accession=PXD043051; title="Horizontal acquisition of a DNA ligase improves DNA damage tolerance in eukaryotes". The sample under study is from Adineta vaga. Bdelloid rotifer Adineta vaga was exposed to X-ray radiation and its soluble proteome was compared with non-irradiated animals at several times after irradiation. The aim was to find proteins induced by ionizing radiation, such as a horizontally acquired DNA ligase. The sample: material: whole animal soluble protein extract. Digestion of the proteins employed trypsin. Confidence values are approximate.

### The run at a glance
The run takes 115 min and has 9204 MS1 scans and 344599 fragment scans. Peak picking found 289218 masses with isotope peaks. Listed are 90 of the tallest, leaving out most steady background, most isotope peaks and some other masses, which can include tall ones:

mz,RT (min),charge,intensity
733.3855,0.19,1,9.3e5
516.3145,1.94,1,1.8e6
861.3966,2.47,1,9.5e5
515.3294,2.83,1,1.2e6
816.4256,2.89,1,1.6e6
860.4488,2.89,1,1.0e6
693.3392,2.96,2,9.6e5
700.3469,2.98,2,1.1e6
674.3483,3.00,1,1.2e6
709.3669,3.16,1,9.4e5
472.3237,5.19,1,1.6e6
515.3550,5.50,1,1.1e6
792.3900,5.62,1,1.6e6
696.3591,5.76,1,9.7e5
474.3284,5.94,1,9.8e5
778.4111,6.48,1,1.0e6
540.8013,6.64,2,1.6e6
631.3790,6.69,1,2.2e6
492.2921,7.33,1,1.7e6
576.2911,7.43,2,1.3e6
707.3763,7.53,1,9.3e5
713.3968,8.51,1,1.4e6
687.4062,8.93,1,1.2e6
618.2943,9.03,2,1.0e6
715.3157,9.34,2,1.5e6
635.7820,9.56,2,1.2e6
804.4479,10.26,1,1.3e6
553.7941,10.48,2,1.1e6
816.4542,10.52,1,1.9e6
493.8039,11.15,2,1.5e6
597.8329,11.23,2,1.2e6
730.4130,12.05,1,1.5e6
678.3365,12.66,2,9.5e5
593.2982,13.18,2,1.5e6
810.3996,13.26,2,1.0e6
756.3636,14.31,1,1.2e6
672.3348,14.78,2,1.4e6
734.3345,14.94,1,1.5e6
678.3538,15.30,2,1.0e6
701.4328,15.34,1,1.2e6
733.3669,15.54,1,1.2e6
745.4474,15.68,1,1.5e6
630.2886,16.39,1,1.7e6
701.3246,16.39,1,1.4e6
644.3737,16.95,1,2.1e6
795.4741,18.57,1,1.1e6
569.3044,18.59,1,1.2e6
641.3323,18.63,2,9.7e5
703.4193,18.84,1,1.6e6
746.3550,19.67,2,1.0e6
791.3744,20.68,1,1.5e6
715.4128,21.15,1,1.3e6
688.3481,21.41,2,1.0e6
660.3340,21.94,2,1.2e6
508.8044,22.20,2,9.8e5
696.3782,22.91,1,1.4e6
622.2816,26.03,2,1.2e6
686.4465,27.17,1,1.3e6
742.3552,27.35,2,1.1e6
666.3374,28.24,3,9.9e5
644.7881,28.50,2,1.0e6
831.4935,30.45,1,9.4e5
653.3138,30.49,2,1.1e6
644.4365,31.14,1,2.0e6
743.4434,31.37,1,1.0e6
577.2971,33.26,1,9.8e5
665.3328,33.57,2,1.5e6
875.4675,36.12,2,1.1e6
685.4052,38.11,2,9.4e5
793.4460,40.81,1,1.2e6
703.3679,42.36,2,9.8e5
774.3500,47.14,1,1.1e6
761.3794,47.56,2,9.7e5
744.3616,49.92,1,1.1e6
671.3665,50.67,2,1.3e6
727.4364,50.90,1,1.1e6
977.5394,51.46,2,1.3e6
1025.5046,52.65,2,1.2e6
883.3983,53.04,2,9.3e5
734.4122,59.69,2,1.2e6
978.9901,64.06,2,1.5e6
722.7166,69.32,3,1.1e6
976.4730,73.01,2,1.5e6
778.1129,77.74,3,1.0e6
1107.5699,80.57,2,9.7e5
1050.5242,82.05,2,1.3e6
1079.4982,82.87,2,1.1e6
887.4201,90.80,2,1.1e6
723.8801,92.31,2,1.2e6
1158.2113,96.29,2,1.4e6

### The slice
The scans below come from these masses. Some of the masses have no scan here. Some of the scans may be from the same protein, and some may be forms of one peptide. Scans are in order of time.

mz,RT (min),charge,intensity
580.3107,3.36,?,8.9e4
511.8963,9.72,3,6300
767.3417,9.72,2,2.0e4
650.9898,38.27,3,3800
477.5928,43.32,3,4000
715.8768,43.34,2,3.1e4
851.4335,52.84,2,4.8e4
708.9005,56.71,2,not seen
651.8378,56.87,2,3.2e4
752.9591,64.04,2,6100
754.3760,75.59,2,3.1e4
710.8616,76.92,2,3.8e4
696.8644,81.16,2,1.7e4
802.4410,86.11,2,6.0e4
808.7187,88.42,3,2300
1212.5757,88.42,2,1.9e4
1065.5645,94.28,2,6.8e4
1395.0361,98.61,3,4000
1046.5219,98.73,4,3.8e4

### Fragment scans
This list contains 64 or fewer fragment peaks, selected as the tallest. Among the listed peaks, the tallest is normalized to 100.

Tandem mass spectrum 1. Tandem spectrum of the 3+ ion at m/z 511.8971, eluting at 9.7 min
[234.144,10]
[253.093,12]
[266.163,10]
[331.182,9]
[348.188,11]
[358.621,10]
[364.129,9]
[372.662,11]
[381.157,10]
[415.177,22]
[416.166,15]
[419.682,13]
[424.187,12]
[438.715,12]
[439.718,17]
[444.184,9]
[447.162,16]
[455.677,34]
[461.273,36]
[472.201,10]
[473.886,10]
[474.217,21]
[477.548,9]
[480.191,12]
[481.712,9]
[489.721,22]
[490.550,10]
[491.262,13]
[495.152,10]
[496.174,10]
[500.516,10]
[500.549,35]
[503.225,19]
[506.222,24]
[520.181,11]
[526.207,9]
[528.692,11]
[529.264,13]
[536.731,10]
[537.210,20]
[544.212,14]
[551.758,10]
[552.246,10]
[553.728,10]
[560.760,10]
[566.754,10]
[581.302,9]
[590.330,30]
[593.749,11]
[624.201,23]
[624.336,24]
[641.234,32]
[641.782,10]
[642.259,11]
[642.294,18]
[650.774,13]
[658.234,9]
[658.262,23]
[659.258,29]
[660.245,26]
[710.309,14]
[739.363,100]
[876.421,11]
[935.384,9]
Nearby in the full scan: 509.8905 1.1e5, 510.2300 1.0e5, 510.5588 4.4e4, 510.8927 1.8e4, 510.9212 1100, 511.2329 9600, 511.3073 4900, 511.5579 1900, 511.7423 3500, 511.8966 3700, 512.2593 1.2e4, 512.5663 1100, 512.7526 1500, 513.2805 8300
Identified fragments: 234.144 (y2); 253.093 (internal HD); 348.188 (y3); 415.177 (b3); 438.715 (y7++); 447.162 (b7-NH3++); 455.677 (b7++); 461.273 (y4); 506.222 (parent-NH3+++); 528.692 (b8-NH3++); 537.210 (b8++); 544.212 (internal HYNE); 593.749 (b9++); 624.336 (y5); 641.234 (b5-NH3); 641.782 (y10++); 642.259 (b10-NH3++); 650.774 (b10++); 658.262 (b5); 710.309 (y11++); 739.363 (y6); 876.421 (y7)
Candidates, best first:
  NHYNEHDYLNSK (confident)
Source protein: Uncharacterized protein (EDS130_LOCUS10497, A0A814AIT7, Adineta ricciae)

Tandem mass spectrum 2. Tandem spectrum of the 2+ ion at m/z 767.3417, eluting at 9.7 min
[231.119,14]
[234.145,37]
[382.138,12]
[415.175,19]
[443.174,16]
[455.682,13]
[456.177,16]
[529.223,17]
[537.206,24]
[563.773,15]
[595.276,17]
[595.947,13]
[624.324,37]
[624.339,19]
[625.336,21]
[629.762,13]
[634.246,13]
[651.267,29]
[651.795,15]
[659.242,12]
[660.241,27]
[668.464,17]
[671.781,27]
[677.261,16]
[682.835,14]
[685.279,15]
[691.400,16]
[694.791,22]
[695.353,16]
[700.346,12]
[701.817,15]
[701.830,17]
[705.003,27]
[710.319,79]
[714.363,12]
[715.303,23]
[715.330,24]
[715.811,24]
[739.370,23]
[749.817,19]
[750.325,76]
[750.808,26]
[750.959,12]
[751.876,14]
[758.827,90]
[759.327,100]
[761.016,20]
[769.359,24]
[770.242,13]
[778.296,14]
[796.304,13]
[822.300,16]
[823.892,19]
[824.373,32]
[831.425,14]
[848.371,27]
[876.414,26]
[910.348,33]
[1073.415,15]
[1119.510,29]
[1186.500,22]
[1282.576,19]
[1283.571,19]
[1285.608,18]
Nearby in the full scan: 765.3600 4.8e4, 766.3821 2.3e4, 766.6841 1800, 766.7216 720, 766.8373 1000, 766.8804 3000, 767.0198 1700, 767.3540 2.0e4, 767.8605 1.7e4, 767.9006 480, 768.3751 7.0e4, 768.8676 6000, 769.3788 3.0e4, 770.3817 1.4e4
Same neutral mass as scan 1, in a different charge state and at about the same time. The peaks in common include that scan's b3, b7++, b8++, y2, y5, y6, y7 and y11++.
Identified fragments: 234.145 (y2); 382.138 (internal EHD); 415.175 (b3); 455.682 (b7++); 529.223 (b4); 537.206 (b8++); 624.339 (y5); 685.279 (b11-H2O++); 701.817 (y11-NH3++); 710.319 (y11++); 739.370 (y6); 758.827 (parent-NH3++); 759.327 (parent-NH3++ isotope); 778.296 (b6-NH3); 876.414 (y7); 910.348 (b7); 1073.415 (b8); 1119.510 (y9); 1186.500 (b9); 1282.576 (y10); 1283.571 (y10 isotope)
Candidates, best first:
  NHYNEHDYLNSK (confident)
Source protein: Uncharacterized protein (EDS130_LOCUS10497, A0A814AIT7, Adineta ricciae)

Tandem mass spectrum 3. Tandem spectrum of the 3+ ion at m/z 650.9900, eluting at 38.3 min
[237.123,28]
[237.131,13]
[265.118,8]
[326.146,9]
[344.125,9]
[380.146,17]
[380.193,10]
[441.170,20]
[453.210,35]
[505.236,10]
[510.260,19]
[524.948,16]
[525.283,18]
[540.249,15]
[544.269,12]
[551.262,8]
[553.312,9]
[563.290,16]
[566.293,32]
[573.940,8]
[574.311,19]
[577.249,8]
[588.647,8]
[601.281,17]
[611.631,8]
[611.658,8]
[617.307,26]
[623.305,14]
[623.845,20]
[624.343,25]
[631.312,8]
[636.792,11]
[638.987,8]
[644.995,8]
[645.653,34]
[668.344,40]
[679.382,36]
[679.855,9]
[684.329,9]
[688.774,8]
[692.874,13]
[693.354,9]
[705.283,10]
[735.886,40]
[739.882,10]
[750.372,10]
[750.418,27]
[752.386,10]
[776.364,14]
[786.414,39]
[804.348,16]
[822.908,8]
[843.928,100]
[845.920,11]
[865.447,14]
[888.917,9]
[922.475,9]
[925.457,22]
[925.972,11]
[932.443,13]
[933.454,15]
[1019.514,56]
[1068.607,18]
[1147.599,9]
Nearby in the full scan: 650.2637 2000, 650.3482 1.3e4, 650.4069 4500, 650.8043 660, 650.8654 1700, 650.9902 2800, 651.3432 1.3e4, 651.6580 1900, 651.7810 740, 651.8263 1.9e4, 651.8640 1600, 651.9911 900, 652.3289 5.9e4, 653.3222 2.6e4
Identified fragments: no ion series assigned
Candidates, best first: no peptide assigned

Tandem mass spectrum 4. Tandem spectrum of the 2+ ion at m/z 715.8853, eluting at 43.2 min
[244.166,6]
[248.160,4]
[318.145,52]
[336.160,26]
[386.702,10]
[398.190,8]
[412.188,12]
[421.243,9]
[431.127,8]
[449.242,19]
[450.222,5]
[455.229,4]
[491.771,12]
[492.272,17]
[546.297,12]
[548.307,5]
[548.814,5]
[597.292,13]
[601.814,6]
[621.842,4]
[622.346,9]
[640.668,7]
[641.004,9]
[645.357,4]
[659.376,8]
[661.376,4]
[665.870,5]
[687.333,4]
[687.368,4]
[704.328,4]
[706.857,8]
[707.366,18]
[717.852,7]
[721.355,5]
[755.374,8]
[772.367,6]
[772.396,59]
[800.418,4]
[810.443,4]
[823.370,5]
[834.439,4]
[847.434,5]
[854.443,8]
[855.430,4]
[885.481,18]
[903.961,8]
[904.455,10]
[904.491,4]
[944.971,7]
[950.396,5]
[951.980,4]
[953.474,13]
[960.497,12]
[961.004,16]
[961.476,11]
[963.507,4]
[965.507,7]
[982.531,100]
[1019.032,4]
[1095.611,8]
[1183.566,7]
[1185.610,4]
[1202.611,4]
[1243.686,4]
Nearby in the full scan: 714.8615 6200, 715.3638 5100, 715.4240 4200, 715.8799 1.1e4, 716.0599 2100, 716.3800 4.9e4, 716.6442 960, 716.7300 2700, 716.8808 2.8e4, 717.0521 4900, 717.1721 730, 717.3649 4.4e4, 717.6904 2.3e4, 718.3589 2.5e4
Identified fragments: 318.145 (b3-H2O); 336.160 (b3); 386.702 (y6++); 421.243 (a4); 449.242 (b4); 491.771 (y8++); 546.297 (b5); 548.307 (y9++); 548.814 (y9++ isotope); 621.842 (y10++); 659.376 (b6); 707.366 (parent-NH3++); 755.374 (y6-NH3); 772.396 (y6); 885.481 (b8); 965.507 (y8-NH3); 982.531 (y8); 1095.611 (y9)
Candidates, best first:
  TSFLPLPEQDRK (confident)
Source protein: MPN domain-containing protein (OKA104_LOCUS3242, A0A818IZB3, Adineta steineri)

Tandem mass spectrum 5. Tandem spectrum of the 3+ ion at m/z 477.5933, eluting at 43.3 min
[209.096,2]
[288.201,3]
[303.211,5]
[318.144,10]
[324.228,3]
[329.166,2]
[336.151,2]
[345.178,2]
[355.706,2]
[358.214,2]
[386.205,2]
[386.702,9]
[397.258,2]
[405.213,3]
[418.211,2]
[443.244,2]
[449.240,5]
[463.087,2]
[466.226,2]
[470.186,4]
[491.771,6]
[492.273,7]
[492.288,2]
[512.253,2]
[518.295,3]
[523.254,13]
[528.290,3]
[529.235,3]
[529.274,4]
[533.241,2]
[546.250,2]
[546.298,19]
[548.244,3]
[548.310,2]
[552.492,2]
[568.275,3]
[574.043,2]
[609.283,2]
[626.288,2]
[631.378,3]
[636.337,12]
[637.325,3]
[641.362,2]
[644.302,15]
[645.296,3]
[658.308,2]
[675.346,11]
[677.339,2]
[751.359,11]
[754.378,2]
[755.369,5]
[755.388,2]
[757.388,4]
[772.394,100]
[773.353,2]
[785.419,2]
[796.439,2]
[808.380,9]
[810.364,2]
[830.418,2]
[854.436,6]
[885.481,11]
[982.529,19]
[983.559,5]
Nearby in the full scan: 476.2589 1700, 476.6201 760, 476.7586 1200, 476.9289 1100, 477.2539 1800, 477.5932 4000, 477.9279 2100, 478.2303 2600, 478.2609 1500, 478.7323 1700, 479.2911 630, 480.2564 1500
The same neutral mass as scan 4, at another charge and at about the same time. Shared peaks include that scan's b4, b5, b8, y6, y6++, y8, y8++ and y9++.
Identified fragments: 303.211 (y2); 318.144 (b3-H2O); 324.228 (internal LPL); 329.166 (y5-H2O++); 336.151 (b3); 358.214 (internal FLP); 386.702 (y6++); 443.244 (y7++); 449.240 (b4); 470.186 (internal PEQD); 491.771 (y8++); 492.273 (y8++ isotope); 518.295 (a5); 528.290 (b5-H2O); 529.235 (internal EQDR); 529.274 (y4-NH3); 546.298 (b5); 548.310 (y9++); 626.288 (internal PEQDR); 641.362 (b6-H2O); 658.308 (y5-NH3); 675.346 (y5); 754.378 (y6-H2O); 755.369 (y6-NH3); 772.394 (y6); 885.481 (b8); 982.529 (y8)
Candidates, best first:
  TSFLPLPEQDRK (confident)
Source protein: MPN domain-containing protein (OKA104_LOCUS3242, A0A818IZB3, Adineta steineri)
Further peaks fit a co-eluting peptide: FGDLGGFDK (2+), giving 523.254 (y5); 636.337 (y6); 751.359 (y7); 808.380 (y8)

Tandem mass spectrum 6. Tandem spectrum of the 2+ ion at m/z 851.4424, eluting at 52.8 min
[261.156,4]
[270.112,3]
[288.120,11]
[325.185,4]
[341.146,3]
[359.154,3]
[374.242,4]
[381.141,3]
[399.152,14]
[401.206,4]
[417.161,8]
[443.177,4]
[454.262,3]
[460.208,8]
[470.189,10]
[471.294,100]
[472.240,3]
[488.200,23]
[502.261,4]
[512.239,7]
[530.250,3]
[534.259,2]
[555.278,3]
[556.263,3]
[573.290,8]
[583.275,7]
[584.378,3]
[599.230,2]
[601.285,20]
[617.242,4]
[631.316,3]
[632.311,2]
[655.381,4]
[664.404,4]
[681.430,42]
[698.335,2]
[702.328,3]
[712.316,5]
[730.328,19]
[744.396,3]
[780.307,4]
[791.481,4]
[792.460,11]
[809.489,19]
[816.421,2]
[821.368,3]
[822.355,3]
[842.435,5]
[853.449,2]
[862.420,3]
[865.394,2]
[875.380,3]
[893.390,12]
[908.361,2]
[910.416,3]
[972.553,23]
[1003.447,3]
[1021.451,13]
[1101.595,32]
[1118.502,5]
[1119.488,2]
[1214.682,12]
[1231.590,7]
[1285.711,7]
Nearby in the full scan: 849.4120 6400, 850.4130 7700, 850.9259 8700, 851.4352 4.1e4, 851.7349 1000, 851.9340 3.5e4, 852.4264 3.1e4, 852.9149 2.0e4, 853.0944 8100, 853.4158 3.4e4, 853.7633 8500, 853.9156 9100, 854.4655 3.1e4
Identified fragments: 261.156 (y2); 270.112 (b3-H2O); 288.120 (b3); 374.242 (y3); 399.152 (b4-H2O); 401.206 (internal SEAI); 417.161 (b4); 460.208 (a5); 470.189 (b5-H2O); 471.294 (y4); 488.200 (b5); 534.259 (internal IEYQ); 573.290 (a6); 583.275 (b6-H2O); 584.378 (y5); 601.285 (b6); 664.404 (y6-NH3); 681.430 (y6); 702.328 (a7); 712.316 (b7-H2O); 730.328 (b7); 792.460 (y7-NH3); 809.489 (y7); 842.435 (parent-H2O++); 865.394 (a8); 875.380 (b8-H2O); 893.390 (b8); 972.553 (y8); 1003.447 (b9-H2O); 1021.451 (b9); 1101.595 (y9); 1118.502 (b10); 1214.682 (y10); 1231.590 (b11); 1285.711 (y11)
Candidates, best first:
  AESEAIEYQPIPLNK (confident)
Source protein: MPN domain-containing protein (OKA104_LOCUS3242, A0A818IZB3, Adineta steineri)

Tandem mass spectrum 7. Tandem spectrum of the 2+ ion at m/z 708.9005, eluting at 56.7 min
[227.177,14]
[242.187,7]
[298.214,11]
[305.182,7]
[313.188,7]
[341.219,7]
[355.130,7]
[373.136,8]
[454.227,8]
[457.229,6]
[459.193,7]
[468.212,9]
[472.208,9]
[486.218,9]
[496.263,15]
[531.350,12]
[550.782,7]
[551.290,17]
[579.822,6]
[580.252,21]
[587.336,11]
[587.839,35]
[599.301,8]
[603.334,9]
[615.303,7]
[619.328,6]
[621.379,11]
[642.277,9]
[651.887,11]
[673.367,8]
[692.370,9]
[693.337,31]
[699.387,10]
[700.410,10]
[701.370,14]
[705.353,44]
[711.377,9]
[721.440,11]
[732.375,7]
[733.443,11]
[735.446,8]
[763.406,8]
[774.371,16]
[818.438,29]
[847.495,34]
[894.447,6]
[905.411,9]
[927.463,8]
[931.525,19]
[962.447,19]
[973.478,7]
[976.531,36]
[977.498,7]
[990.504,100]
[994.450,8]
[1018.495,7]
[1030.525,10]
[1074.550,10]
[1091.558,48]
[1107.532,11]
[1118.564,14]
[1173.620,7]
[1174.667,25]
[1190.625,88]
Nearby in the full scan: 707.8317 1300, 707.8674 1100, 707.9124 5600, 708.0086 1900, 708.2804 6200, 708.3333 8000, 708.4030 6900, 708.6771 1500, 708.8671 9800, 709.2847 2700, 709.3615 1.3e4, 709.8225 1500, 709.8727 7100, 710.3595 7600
Identified fragments: 227.177 (b2); 305.182 (y3); 457.229 (internal IVDE); 531.350 (y5); 733.443 (y7); 847.495 (y8); 976.531 (y9); 1091.558 (y10); 1190.625 (y11)
Candidates, best first:
  LIVDENTTLLSAK (confident)
Source protein: C2 domain-containing protein (EDS130_LOCUS20472, A0A814PTL6, Adineta ricciae)

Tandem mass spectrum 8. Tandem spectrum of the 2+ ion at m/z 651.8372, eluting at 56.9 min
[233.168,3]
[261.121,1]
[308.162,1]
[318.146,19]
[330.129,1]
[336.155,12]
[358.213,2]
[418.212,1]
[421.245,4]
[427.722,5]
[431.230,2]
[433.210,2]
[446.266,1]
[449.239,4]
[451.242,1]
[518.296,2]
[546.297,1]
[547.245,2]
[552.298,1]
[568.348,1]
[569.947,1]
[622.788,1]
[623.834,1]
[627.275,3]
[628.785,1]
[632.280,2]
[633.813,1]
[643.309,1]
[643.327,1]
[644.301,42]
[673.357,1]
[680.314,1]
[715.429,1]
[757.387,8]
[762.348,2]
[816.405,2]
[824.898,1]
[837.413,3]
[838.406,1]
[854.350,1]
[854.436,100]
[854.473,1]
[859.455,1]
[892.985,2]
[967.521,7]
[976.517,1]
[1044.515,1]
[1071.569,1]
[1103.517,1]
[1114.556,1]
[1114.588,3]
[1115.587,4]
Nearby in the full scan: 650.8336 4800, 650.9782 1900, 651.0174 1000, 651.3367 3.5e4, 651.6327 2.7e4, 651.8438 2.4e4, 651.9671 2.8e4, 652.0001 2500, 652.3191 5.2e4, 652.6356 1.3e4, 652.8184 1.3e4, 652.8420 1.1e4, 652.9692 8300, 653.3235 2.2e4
Relative to scan 4, this peptide measures about 128.10 Da lighter. Recurring here: scan 4's b3, b4 and b5. Shifted by that mass, divided by the ion's charge: that scan's y6 to 644.301 (y5 here), y8 to 854.436 (y7 here), y8++ to 427.722 (y7++ here), y9 to 967.521 (y8 here).
Identified fragments: 308.162 (a3); 318.146 (b3-H2O); 336.155 (b3); 358.213 (internal FLP); 421.245 (a4); 427.722 (y7++); 431.230 (b4-H2O); 449.239 (b4); 518.296 (a5); 546.297 (b5); 547.245 (y4); 627.275 (y5-NH3); 643.327 (parent-NH3++); 644.301 (y5); 757.387 (y6); 837.413 (y7-NH3); 854.436 (y7); 967.521 (y8); 1114.588 (y9)
Candidates, best first:
  TSFLPLPEQDR (confident)
Source protein: MPN domain-containing protein (OKA104_LOCUS3242, A0A818IZB3, Adineta steineri)

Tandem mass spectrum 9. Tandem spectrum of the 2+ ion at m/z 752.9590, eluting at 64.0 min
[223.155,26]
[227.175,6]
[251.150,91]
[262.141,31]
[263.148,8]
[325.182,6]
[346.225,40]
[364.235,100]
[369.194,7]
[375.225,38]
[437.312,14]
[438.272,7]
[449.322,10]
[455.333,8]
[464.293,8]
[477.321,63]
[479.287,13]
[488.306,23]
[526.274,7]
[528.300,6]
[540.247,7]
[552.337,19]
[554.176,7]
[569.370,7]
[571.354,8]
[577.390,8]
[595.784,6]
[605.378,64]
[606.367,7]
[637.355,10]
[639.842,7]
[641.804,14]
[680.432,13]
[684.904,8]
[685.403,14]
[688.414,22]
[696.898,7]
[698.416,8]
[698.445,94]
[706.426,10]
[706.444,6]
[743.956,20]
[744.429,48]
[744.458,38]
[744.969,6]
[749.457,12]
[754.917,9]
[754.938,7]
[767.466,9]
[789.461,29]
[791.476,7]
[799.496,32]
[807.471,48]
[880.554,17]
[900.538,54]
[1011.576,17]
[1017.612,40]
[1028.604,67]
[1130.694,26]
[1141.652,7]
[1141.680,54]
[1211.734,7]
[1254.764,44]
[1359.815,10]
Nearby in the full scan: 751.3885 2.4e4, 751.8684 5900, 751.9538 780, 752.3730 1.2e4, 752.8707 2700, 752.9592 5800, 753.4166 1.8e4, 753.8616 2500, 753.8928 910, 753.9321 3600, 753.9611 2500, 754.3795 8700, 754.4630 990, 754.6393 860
Identified fragments: 223.155 (a2); 227.175 (internal LL); 251.150 (b2); 262.141 (y2); 346.225 (b3-H2O); 364.235 (b3); 375.225 (y3); 437.312 (internal PLLL); 449.322 (a4); 477.321 (b4); 488.306 (y4); 552.337 (internal PLLLD); 571.354 (y10++); 605.378 (b5); 680.432 (y6-H2O); 688.414 (b6-H2O); 698.445 (y6); 706.426 (b6); 743.956 (parent-H2O++); 744.458 (parent-NH3++); 789.461 (b7-H2O); 799.496 (y7); 807.471 (b7); 900.538 (y8); 1011.576 (y9-NH3); 1017.612 (b9); 1028.604 (y9); 1130.694 (b10); 1141.680 (y10); 1254.764 (y11)
Candidates, best first:
  HLLIQTTPLLLDK (confident)
Source protein: Uncharacterized protein (EDS130_LOCUS10497, A0A814AIT7, Adineta ricciae)

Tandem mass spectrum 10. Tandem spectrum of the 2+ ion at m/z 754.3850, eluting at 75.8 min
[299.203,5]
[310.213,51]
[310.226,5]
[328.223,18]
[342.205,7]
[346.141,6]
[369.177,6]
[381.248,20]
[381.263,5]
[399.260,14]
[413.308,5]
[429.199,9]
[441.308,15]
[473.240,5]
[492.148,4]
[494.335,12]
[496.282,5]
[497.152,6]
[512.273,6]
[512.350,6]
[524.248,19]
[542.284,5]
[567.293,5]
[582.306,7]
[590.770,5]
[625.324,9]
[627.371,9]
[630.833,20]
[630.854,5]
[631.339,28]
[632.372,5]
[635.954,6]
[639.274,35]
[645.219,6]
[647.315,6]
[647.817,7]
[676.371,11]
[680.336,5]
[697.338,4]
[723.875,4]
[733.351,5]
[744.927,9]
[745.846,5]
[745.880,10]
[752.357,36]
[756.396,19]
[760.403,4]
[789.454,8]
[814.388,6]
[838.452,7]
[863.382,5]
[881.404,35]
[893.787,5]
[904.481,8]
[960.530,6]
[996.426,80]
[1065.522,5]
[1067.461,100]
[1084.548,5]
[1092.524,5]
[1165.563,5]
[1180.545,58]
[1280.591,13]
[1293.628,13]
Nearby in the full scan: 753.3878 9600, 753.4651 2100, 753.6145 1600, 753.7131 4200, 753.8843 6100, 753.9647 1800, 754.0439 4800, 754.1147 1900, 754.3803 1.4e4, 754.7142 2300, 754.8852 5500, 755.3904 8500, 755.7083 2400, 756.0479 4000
Identified fragments: 310.213 (b3-H2O); 328.223 (b3); 399.260 (internal TILA); 429.199 (internal LADE); 441.308 (b4); 494.335 (b5-H2O); 512.350 (b5); 524.248 (y4); 590.770 (y10++); 627.371 (b6); 639.274 (y5); 647.315 (y11++); 647.817 (y11++ isotope); 745.880 (parent-NH3++); 752.357 (y6); 863.382 (y7-H2O); 881.404 (y7); 996.426 (y8); 1067.461 (y9); 1180.545 (y10); 1293.628 (y11)
Candidates, best first:
  LTILADEIDSFDR (confident)
Source protein: Uncharacterized protein (EDS130_LOCUS10497, A0A814AIT7, Adineta ricciae)

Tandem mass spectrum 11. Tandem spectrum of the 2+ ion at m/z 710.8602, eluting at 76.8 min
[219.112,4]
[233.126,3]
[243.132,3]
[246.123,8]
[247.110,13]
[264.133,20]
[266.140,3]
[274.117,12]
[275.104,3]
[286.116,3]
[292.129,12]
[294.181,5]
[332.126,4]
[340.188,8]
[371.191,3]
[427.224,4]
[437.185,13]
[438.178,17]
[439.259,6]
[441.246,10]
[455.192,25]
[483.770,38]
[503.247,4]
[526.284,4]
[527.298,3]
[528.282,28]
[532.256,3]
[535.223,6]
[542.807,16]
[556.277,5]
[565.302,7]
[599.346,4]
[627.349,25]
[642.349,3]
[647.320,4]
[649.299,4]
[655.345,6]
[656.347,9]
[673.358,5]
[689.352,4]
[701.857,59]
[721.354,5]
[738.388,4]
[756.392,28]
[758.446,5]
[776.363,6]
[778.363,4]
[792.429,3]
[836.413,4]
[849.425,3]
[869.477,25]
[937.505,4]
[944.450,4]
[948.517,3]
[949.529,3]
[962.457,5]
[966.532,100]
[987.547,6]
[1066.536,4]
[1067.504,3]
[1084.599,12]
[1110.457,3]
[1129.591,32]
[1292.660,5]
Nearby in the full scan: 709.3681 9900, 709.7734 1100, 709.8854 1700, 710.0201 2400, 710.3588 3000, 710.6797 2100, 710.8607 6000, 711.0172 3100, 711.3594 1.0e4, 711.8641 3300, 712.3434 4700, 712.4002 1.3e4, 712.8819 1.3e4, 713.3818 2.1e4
Identified fragments: 243.132 (internal LE); 264.133 (a2); 274.117 (b2-H2O); 275.104 (b2-NH3); 292.129 (b2); 294.181 (y2); 340.188 (internal PLE); 437.185 (b3-H2O); 439.259 (internal PLEV); 441.246 (y3); 455.192 (b3); 483.770 (y8++); 503.247 (internal YPLE); 526.284 (internal PLEVS); 528.282 (y4); 535.223 (b4-NH3); 565.302 (y9++); 627.349 (y5); 647.320 (b5-H2O); 673.358 (internal PLEVSF); 701.857 (parent-H2O++); 738.388 (y6-H2O); 756.392 (y6); 776.363 (b6-H2O); 869.477 (y7); 948.517 (y8-H2O); 962.457 (b8-H2O); 966.532 (y8); 1129.591 (y9); 1292.660 (y10)
Candidates, best first:
  QYYPLEVSFFK (confident)
Source protein: MPN domain-containing protein (OKA104_LOCUS3242, A0A818IZB3, Adineta steineri)

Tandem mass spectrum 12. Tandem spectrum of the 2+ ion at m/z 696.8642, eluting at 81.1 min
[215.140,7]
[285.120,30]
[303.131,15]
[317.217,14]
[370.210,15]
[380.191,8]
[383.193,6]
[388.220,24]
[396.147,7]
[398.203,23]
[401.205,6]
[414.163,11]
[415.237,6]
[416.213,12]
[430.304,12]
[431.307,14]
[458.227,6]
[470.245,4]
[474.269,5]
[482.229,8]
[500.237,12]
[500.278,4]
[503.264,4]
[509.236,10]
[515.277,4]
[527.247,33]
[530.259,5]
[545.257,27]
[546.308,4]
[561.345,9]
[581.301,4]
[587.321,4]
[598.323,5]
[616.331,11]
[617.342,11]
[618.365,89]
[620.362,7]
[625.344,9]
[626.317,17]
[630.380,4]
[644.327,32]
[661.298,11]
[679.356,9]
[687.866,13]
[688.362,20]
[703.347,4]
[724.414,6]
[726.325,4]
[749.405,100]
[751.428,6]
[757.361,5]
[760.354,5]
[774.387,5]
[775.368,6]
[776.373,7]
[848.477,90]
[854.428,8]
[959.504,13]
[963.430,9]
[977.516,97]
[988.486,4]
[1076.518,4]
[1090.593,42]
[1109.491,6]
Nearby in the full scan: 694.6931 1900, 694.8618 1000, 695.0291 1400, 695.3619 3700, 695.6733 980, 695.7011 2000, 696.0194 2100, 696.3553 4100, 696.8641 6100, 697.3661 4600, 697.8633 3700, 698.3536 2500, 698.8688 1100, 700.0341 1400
Identified fragments: 215.140 (internal TL); 285.120 (b4-H2O); 303.131 (b4); 317.217 (y3); 388.220 (a5); 398.203 (b5-H2O); 401.205 (internal GTLE); 415.237 (internal GMLL); 416.213 (b5); 430.304 (y4); 527.247 (b6-H2O); 545.257 (b6); 561.345 (y5); 587.321 (y11-H2O++); 616.331 (y12-NH3++); 618.365 (y6); 626.317 (b7-H2O); 644.327 (b7); 687.866 (parent-H2O++); 688.362 (parent-NH3++); 749.405 (y7); 757.361 (b8-H2O); 775.368 (b8); 848.477 (y8); 959.504 (y9-H2O); 963.430 (b10); 977.516 (y9); 1076.518 (b11); 1090.593 (y10)
Candidates, best first:
  SGGTLEVMGMLLGK (confident)
Source protein: MPN domain-containing protein (OKA104_LOCUS3242, A0A818IZB3, Adineta steineri)

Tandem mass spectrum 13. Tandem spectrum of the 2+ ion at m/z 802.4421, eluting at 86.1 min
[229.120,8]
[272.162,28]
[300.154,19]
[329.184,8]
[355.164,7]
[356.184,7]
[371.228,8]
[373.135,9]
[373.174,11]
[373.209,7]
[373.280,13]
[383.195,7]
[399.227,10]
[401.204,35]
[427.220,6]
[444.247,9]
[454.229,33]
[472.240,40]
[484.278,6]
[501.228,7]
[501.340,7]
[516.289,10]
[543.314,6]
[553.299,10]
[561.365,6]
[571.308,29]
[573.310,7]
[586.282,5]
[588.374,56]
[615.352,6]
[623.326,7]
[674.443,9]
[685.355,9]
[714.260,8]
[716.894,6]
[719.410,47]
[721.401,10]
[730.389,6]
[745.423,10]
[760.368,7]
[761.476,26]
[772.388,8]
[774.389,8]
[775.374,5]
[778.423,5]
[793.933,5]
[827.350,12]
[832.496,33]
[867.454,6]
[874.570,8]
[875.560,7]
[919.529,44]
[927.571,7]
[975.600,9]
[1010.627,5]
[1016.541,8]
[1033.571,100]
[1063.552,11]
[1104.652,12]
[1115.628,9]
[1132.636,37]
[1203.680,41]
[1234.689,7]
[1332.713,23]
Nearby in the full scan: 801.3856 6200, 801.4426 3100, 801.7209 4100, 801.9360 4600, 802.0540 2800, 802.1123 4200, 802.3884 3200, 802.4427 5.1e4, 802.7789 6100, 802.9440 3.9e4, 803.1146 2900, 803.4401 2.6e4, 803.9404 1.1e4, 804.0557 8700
Identified fragments: 229.120 (internal VE); 272.162 (b3); 300.154 (internal AVE); 329.184 (internal SQL); 373.209 (a4); 373.280 (y3); 383.195 (b4-H2O); 399.227 (internal VEAV); 401.204 (b4); 444.247 (a5); 454.229 (b5-H2O); 472.240 (b5); 501.340 (y4); 543.314 (a6); 553.299 (b6-H2O); 571.308 (b6); 588.374 (y5); 685.355 (b7); 719.410 (y6); 772.388 (b8); 793.933 (parent-NH3++); 832.496 (y7); 867.454 (b9-H2O); 919.529 (y8); 1016.541 (y9-NH3); 1033.571 (y9); 1115.628 (y10-NH3); 1132.636 (y10); 1203.680 (y11); 1332.713 (y12)
Candidates, best first:
  TAVEAVNSLMSQLIK (confident)
Source protein: MPN domain-containing protein (OKA104_LOCUS3242, A0A818IZB3, Adineta steineri)

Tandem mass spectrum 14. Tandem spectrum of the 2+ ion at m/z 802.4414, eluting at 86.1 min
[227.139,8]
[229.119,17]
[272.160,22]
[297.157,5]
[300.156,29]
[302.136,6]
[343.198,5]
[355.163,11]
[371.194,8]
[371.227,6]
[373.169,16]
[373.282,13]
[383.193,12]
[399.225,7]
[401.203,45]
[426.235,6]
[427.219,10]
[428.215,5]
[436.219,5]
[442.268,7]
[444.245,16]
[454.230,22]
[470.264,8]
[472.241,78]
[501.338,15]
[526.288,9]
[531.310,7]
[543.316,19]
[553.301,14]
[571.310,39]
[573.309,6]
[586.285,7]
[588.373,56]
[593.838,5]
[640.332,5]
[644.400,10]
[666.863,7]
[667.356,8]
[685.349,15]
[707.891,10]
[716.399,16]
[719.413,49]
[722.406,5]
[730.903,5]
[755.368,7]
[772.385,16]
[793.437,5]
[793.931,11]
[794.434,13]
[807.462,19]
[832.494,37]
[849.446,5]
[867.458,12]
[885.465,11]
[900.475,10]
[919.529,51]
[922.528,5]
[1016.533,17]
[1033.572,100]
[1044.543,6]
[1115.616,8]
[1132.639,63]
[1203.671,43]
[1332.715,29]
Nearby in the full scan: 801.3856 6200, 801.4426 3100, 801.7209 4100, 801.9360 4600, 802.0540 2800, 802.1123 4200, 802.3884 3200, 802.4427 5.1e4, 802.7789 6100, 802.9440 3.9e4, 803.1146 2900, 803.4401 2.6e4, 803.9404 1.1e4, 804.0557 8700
Same precursor as scan 13 and at about the same time. Recurring here: that scan's y5, y6, y7, y8, y9, y10, y11 and y12.
Identified fragments: 229.119 (internal VE); 272.160 (b3); 300.156 (internal AVE); 371.194 (internal AVEA); 373.282 (y3); 383.193 (b4-H2O); 399.225 (internal VEAV); 401.203 (b4); 442.268 (internal SQLI); 444.245 (a5); 454.230 (b5-H2O); 472.241 (b5); 501.338 (y4); 543.316 (a6); 553.301 (b6-H2O); 571.310 (b6); 588.373 (y5); 666.863 (y12++); 685.349 (b7); 707.891 (y13-NH3++); 716.399 (y13++); 719.413 (y6); 772.385 (b8); 793.437 (parent-H2O++); 793.931 (parent-NH3++); 794.434 (parent-NH3++ isotope); 832.494 (y7); 867.458 (b9-H2O); 885.465 (b9); 919.529 (y8); 1016.533 (y9-NH3); 1033.572 (y9); 1115.616 (y10-NH3); 1132.639 (y10); 1203.671 (y11); 1332.715 (y12)
Candidates, best first:
  TAVEAVNSLMSQLIK (confident)
Source protein: MPN domain-containing protein (OKA104_LOCUS3242, A0A818IZB3, Adineta steineri)

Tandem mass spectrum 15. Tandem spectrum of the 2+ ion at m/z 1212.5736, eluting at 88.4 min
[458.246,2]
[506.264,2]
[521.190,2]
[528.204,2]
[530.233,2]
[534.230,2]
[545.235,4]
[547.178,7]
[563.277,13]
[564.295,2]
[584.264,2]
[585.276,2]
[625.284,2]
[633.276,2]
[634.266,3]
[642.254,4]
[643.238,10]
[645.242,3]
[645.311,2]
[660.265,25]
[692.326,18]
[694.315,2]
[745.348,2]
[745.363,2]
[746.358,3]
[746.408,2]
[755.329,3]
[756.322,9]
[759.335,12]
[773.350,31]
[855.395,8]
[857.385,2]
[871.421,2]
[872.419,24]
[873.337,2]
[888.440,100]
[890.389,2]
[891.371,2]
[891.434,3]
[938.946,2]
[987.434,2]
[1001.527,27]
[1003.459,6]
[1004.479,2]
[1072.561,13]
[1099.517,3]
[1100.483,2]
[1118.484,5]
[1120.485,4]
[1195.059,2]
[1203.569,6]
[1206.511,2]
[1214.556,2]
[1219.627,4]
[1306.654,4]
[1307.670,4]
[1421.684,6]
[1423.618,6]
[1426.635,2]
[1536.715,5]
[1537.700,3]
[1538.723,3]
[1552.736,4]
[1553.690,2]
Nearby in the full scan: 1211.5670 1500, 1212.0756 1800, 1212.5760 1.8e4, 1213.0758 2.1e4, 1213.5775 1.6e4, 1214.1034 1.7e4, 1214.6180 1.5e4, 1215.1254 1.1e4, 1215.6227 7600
Identified fragments: 458.246 (internal NMIV); 563.277 (y5); 642.254 (b6-H2O); 643.238 (b6-NH3); 660.265 (b6); 692.326 (y6); 756.322 (b7-NH3); 773.350 (b7); 855.395 (b8-NH3); 871.421 (y8-NH3); 872.419 (b8); 888.440 (y8); 1001.527 (y9); 1003.459 (b9); 1072.561 (y10); 1100.483 (b10-H2O); 1118.484 (b10); 1203.569 (parent-H2O++); 1219.627 (y11); 1306.654 (y12); 1421.684 (y13); 1423.618 (b13); 1536.715 (b14); 1552.736 (y14)
Candidates, best first:
  IDGENMIVMDSFALPVEGTETR (confident)
Source protein: MPN domain-containing protein (OKA104_LOCUS3242, A0A818IZB3, Adineta steineri)

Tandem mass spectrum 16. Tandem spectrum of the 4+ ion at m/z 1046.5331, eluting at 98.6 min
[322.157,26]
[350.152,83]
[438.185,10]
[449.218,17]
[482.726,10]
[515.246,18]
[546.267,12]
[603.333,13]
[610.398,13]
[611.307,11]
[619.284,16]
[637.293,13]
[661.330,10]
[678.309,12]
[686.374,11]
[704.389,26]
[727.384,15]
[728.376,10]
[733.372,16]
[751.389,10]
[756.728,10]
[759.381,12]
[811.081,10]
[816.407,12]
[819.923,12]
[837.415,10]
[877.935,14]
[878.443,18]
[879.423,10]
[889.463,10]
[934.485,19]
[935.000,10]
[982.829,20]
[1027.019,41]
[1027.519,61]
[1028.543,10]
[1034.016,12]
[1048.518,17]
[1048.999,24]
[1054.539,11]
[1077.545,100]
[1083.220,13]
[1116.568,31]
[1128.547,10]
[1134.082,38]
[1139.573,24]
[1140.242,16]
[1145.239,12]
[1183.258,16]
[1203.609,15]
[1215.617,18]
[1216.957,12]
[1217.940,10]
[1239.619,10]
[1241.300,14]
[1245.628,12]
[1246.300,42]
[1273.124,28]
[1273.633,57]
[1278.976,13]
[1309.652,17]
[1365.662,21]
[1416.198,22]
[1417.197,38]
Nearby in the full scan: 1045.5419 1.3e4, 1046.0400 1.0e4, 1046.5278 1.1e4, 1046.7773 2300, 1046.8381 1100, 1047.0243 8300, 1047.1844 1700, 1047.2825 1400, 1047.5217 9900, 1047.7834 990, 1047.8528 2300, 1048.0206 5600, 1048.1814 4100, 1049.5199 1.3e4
Identified fragments: 322.157 (a2); 350.152 (b2); 449.218 (b3); 619.284 (b5-H2O); 637.293 (b5); 727.384 (y13++); 751.389 (y7-H2O); 837.415 (b7); 877.935 (y16++); 878.443 (y16++ isotope); 934.485 (y17++); 1027.019 (y19++); 1027.519 (y19++ isotope); 1077.545 (y20++); 1134.082 (y21++); 1139.573 (y10); 1145.239 (y32+++); 1215.617 (y22++); 1239.619 (b11); 1245.628 (y35+++); 1273.124 (y23++); 1273.633 (y23++ isotope); 1365.662 (y25++); 1416.198 (y26++)
Candidates, best first:
  YWVSTLSTSTLLTNADYITGQISDVADKLEQAESHLGR (probable)
Source protein: a variant or close relative of MPN domain-containing protein (OKA104_LOCUS3242, A0A818IZB3, Adineta steineri)

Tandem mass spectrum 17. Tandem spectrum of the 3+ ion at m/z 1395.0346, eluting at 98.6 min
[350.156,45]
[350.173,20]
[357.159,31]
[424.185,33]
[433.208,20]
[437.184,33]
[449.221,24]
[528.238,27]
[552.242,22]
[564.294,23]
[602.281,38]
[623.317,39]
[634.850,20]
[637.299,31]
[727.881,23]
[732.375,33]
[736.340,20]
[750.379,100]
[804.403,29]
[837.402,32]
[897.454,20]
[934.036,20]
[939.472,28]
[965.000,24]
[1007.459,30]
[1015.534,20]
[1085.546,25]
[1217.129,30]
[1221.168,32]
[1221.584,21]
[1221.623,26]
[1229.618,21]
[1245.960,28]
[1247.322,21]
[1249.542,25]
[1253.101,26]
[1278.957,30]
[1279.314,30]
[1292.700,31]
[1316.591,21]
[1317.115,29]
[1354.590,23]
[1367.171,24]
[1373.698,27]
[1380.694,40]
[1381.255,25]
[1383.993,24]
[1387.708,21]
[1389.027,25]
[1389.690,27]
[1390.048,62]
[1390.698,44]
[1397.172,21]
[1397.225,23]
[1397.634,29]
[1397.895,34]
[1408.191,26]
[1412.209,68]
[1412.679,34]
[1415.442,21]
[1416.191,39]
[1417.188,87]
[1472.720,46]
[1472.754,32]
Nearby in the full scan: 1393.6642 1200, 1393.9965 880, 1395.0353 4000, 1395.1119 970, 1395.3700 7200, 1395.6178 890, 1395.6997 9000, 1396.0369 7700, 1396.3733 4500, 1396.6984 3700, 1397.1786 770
Same neutral mass as scan 16, at another charge and at about the same time. Recurring here: that scan's b2, b3, b5, b7 and y26++.
Identified fragments: 350.156 (b2); 449.221 (b3); 637.299 (b5); 732.375 (b6-H2O); 750.379 (b6); 837.402 (b7); 897.454 (y8); 1221.623 (b11-H2O); 1389.027 (parent-H2O+++); 1416.191 (y26++); 1472.720 (y27++)
Candidates, best first:
  YWVSTLSTSTLLTNADYITGQISDVADKLEQAESHLGR (possible)
Source protein: a variant or close relative of MPN domain-containing protein (OKA104_LOCUS3242, A0A818IZB3, Adineta steineri), if the peptide is right

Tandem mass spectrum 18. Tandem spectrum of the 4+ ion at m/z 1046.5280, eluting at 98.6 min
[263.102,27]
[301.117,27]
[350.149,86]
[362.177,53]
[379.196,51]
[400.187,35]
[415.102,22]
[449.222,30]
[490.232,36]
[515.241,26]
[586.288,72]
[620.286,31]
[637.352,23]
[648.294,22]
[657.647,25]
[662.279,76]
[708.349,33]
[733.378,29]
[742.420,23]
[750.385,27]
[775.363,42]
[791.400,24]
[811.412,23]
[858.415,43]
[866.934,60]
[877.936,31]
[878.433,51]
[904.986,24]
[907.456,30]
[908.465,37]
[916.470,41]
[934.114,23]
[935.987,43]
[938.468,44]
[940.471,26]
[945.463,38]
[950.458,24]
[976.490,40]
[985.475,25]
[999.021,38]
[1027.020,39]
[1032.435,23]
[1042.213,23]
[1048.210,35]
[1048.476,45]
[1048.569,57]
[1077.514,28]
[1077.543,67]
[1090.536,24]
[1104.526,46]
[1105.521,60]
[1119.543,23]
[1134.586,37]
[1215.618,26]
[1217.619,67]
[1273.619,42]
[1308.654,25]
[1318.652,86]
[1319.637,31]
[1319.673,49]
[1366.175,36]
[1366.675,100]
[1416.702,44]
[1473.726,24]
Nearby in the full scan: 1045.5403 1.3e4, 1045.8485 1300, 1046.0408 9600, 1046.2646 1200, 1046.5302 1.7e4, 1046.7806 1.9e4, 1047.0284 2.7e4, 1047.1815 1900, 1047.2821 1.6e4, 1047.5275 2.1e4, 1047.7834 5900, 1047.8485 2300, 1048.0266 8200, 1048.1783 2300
The same precursor as scan 16 and at about the same time. The peaks in common include scan 16's b2, b3, y16++, y19++, y20++ and y22++.
Identified fragments: 350.149 (b2); 449.222 (b3); 750.385 (b6); 877.936 (y16++); 878.433 (y16++ isotope); 938.468 (b8); 1027.020 (y19++); 1077.543 (y20++); 1215.618 (y22++); 1308.654 (y24++)
Candidates, best first:
  YWVSTLSTSTLLTNADYITGQISDVADKLEQAESHLGR (possible)
Source protein: a variant or close relative of MPN domain-containing protein (OKA104_LOCUS3242, A0A818IZB3, Adineta steineri), if the peptide is right

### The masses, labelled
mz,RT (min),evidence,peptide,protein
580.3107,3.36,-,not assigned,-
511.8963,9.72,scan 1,NHYNEHDYLNSK,Uncharacterized protein (A0A814AIT7)
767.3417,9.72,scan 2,NHYNEHDYLNSK,Uncharacterized protein (A0A814AIT7)
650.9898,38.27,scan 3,not assigned,-
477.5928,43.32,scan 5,TSFLPLPEQDRK,MPN domain-containing protein (A0A818IZB3)
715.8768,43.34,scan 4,TSFLPLPEQDRK,MPN domain-containing protein (A0A818IZB3)
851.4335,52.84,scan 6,AESEAIEYQPIPLNK,MPN domain-containing protein (A0A818IZB3)
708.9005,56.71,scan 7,LIVDENTTLLSAK,C2 domain-containing protein (A0A814PTL6)
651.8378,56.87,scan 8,TSFLPLPEQDR,MPN domain-containing protein (A0A818IZB3)
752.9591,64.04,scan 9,HLLIQTTPLLLDK,Uncharacterized protein (A0A814AIT7)
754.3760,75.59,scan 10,LTILADEIDSFDR,Uncharacterized protein (A0A814AIT7)
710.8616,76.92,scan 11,QYYPLEVSFFK,MPN domain-containing protein (A0A818IZB3)
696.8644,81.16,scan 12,SGGTLEVMGMLLGK,MPN domain-containing protein (A0A818IZB3)
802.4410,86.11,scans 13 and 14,TAVEAVNSLMSQLIK,MPN domain-containing protein (A0A818IZB3)
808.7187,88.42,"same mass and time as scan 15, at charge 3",IDGENMIVMDSFALPVEGTETR,MPN domain-containing protein (A0A818IZB3)
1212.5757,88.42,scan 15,IDGENMIVMDSFALPVEGTETR,MPN domain-containing protein (A0A818IZB3)
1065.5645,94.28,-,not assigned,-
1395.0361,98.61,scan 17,YWVSTLSTSTLLTNADYITGQISDVADKLEQAESHLGR (uncertain),"a variant or close relative of MPN domain-containing protein (A0A818IZB3), if the peptide is right"
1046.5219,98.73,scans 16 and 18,YWVSTLSTSTLLTNADYITGQISDVADKLEQAESHLGR,a variant or close relative of MPN domain-containing protein (A0A818IZB3)

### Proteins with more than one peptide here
- Scans 1, 2, 9 and 10: 3 peptides of Uncharacterized protein (EDS130_LOCUS10497, A0A814AIT7, Adineta ricciae). These scans cover residues 36-60 and 157-169 of its 440 residues.
- Scans 4, 5, 6, 8, 11, 12, 13, 14, 15 and 16: 8 peptides of MPN domain-containing protein (OKA104_LOCUS3242, A0A818IZB3, Adineta steineri) or of its close relatives. Scans 17 and 18 may belong here too.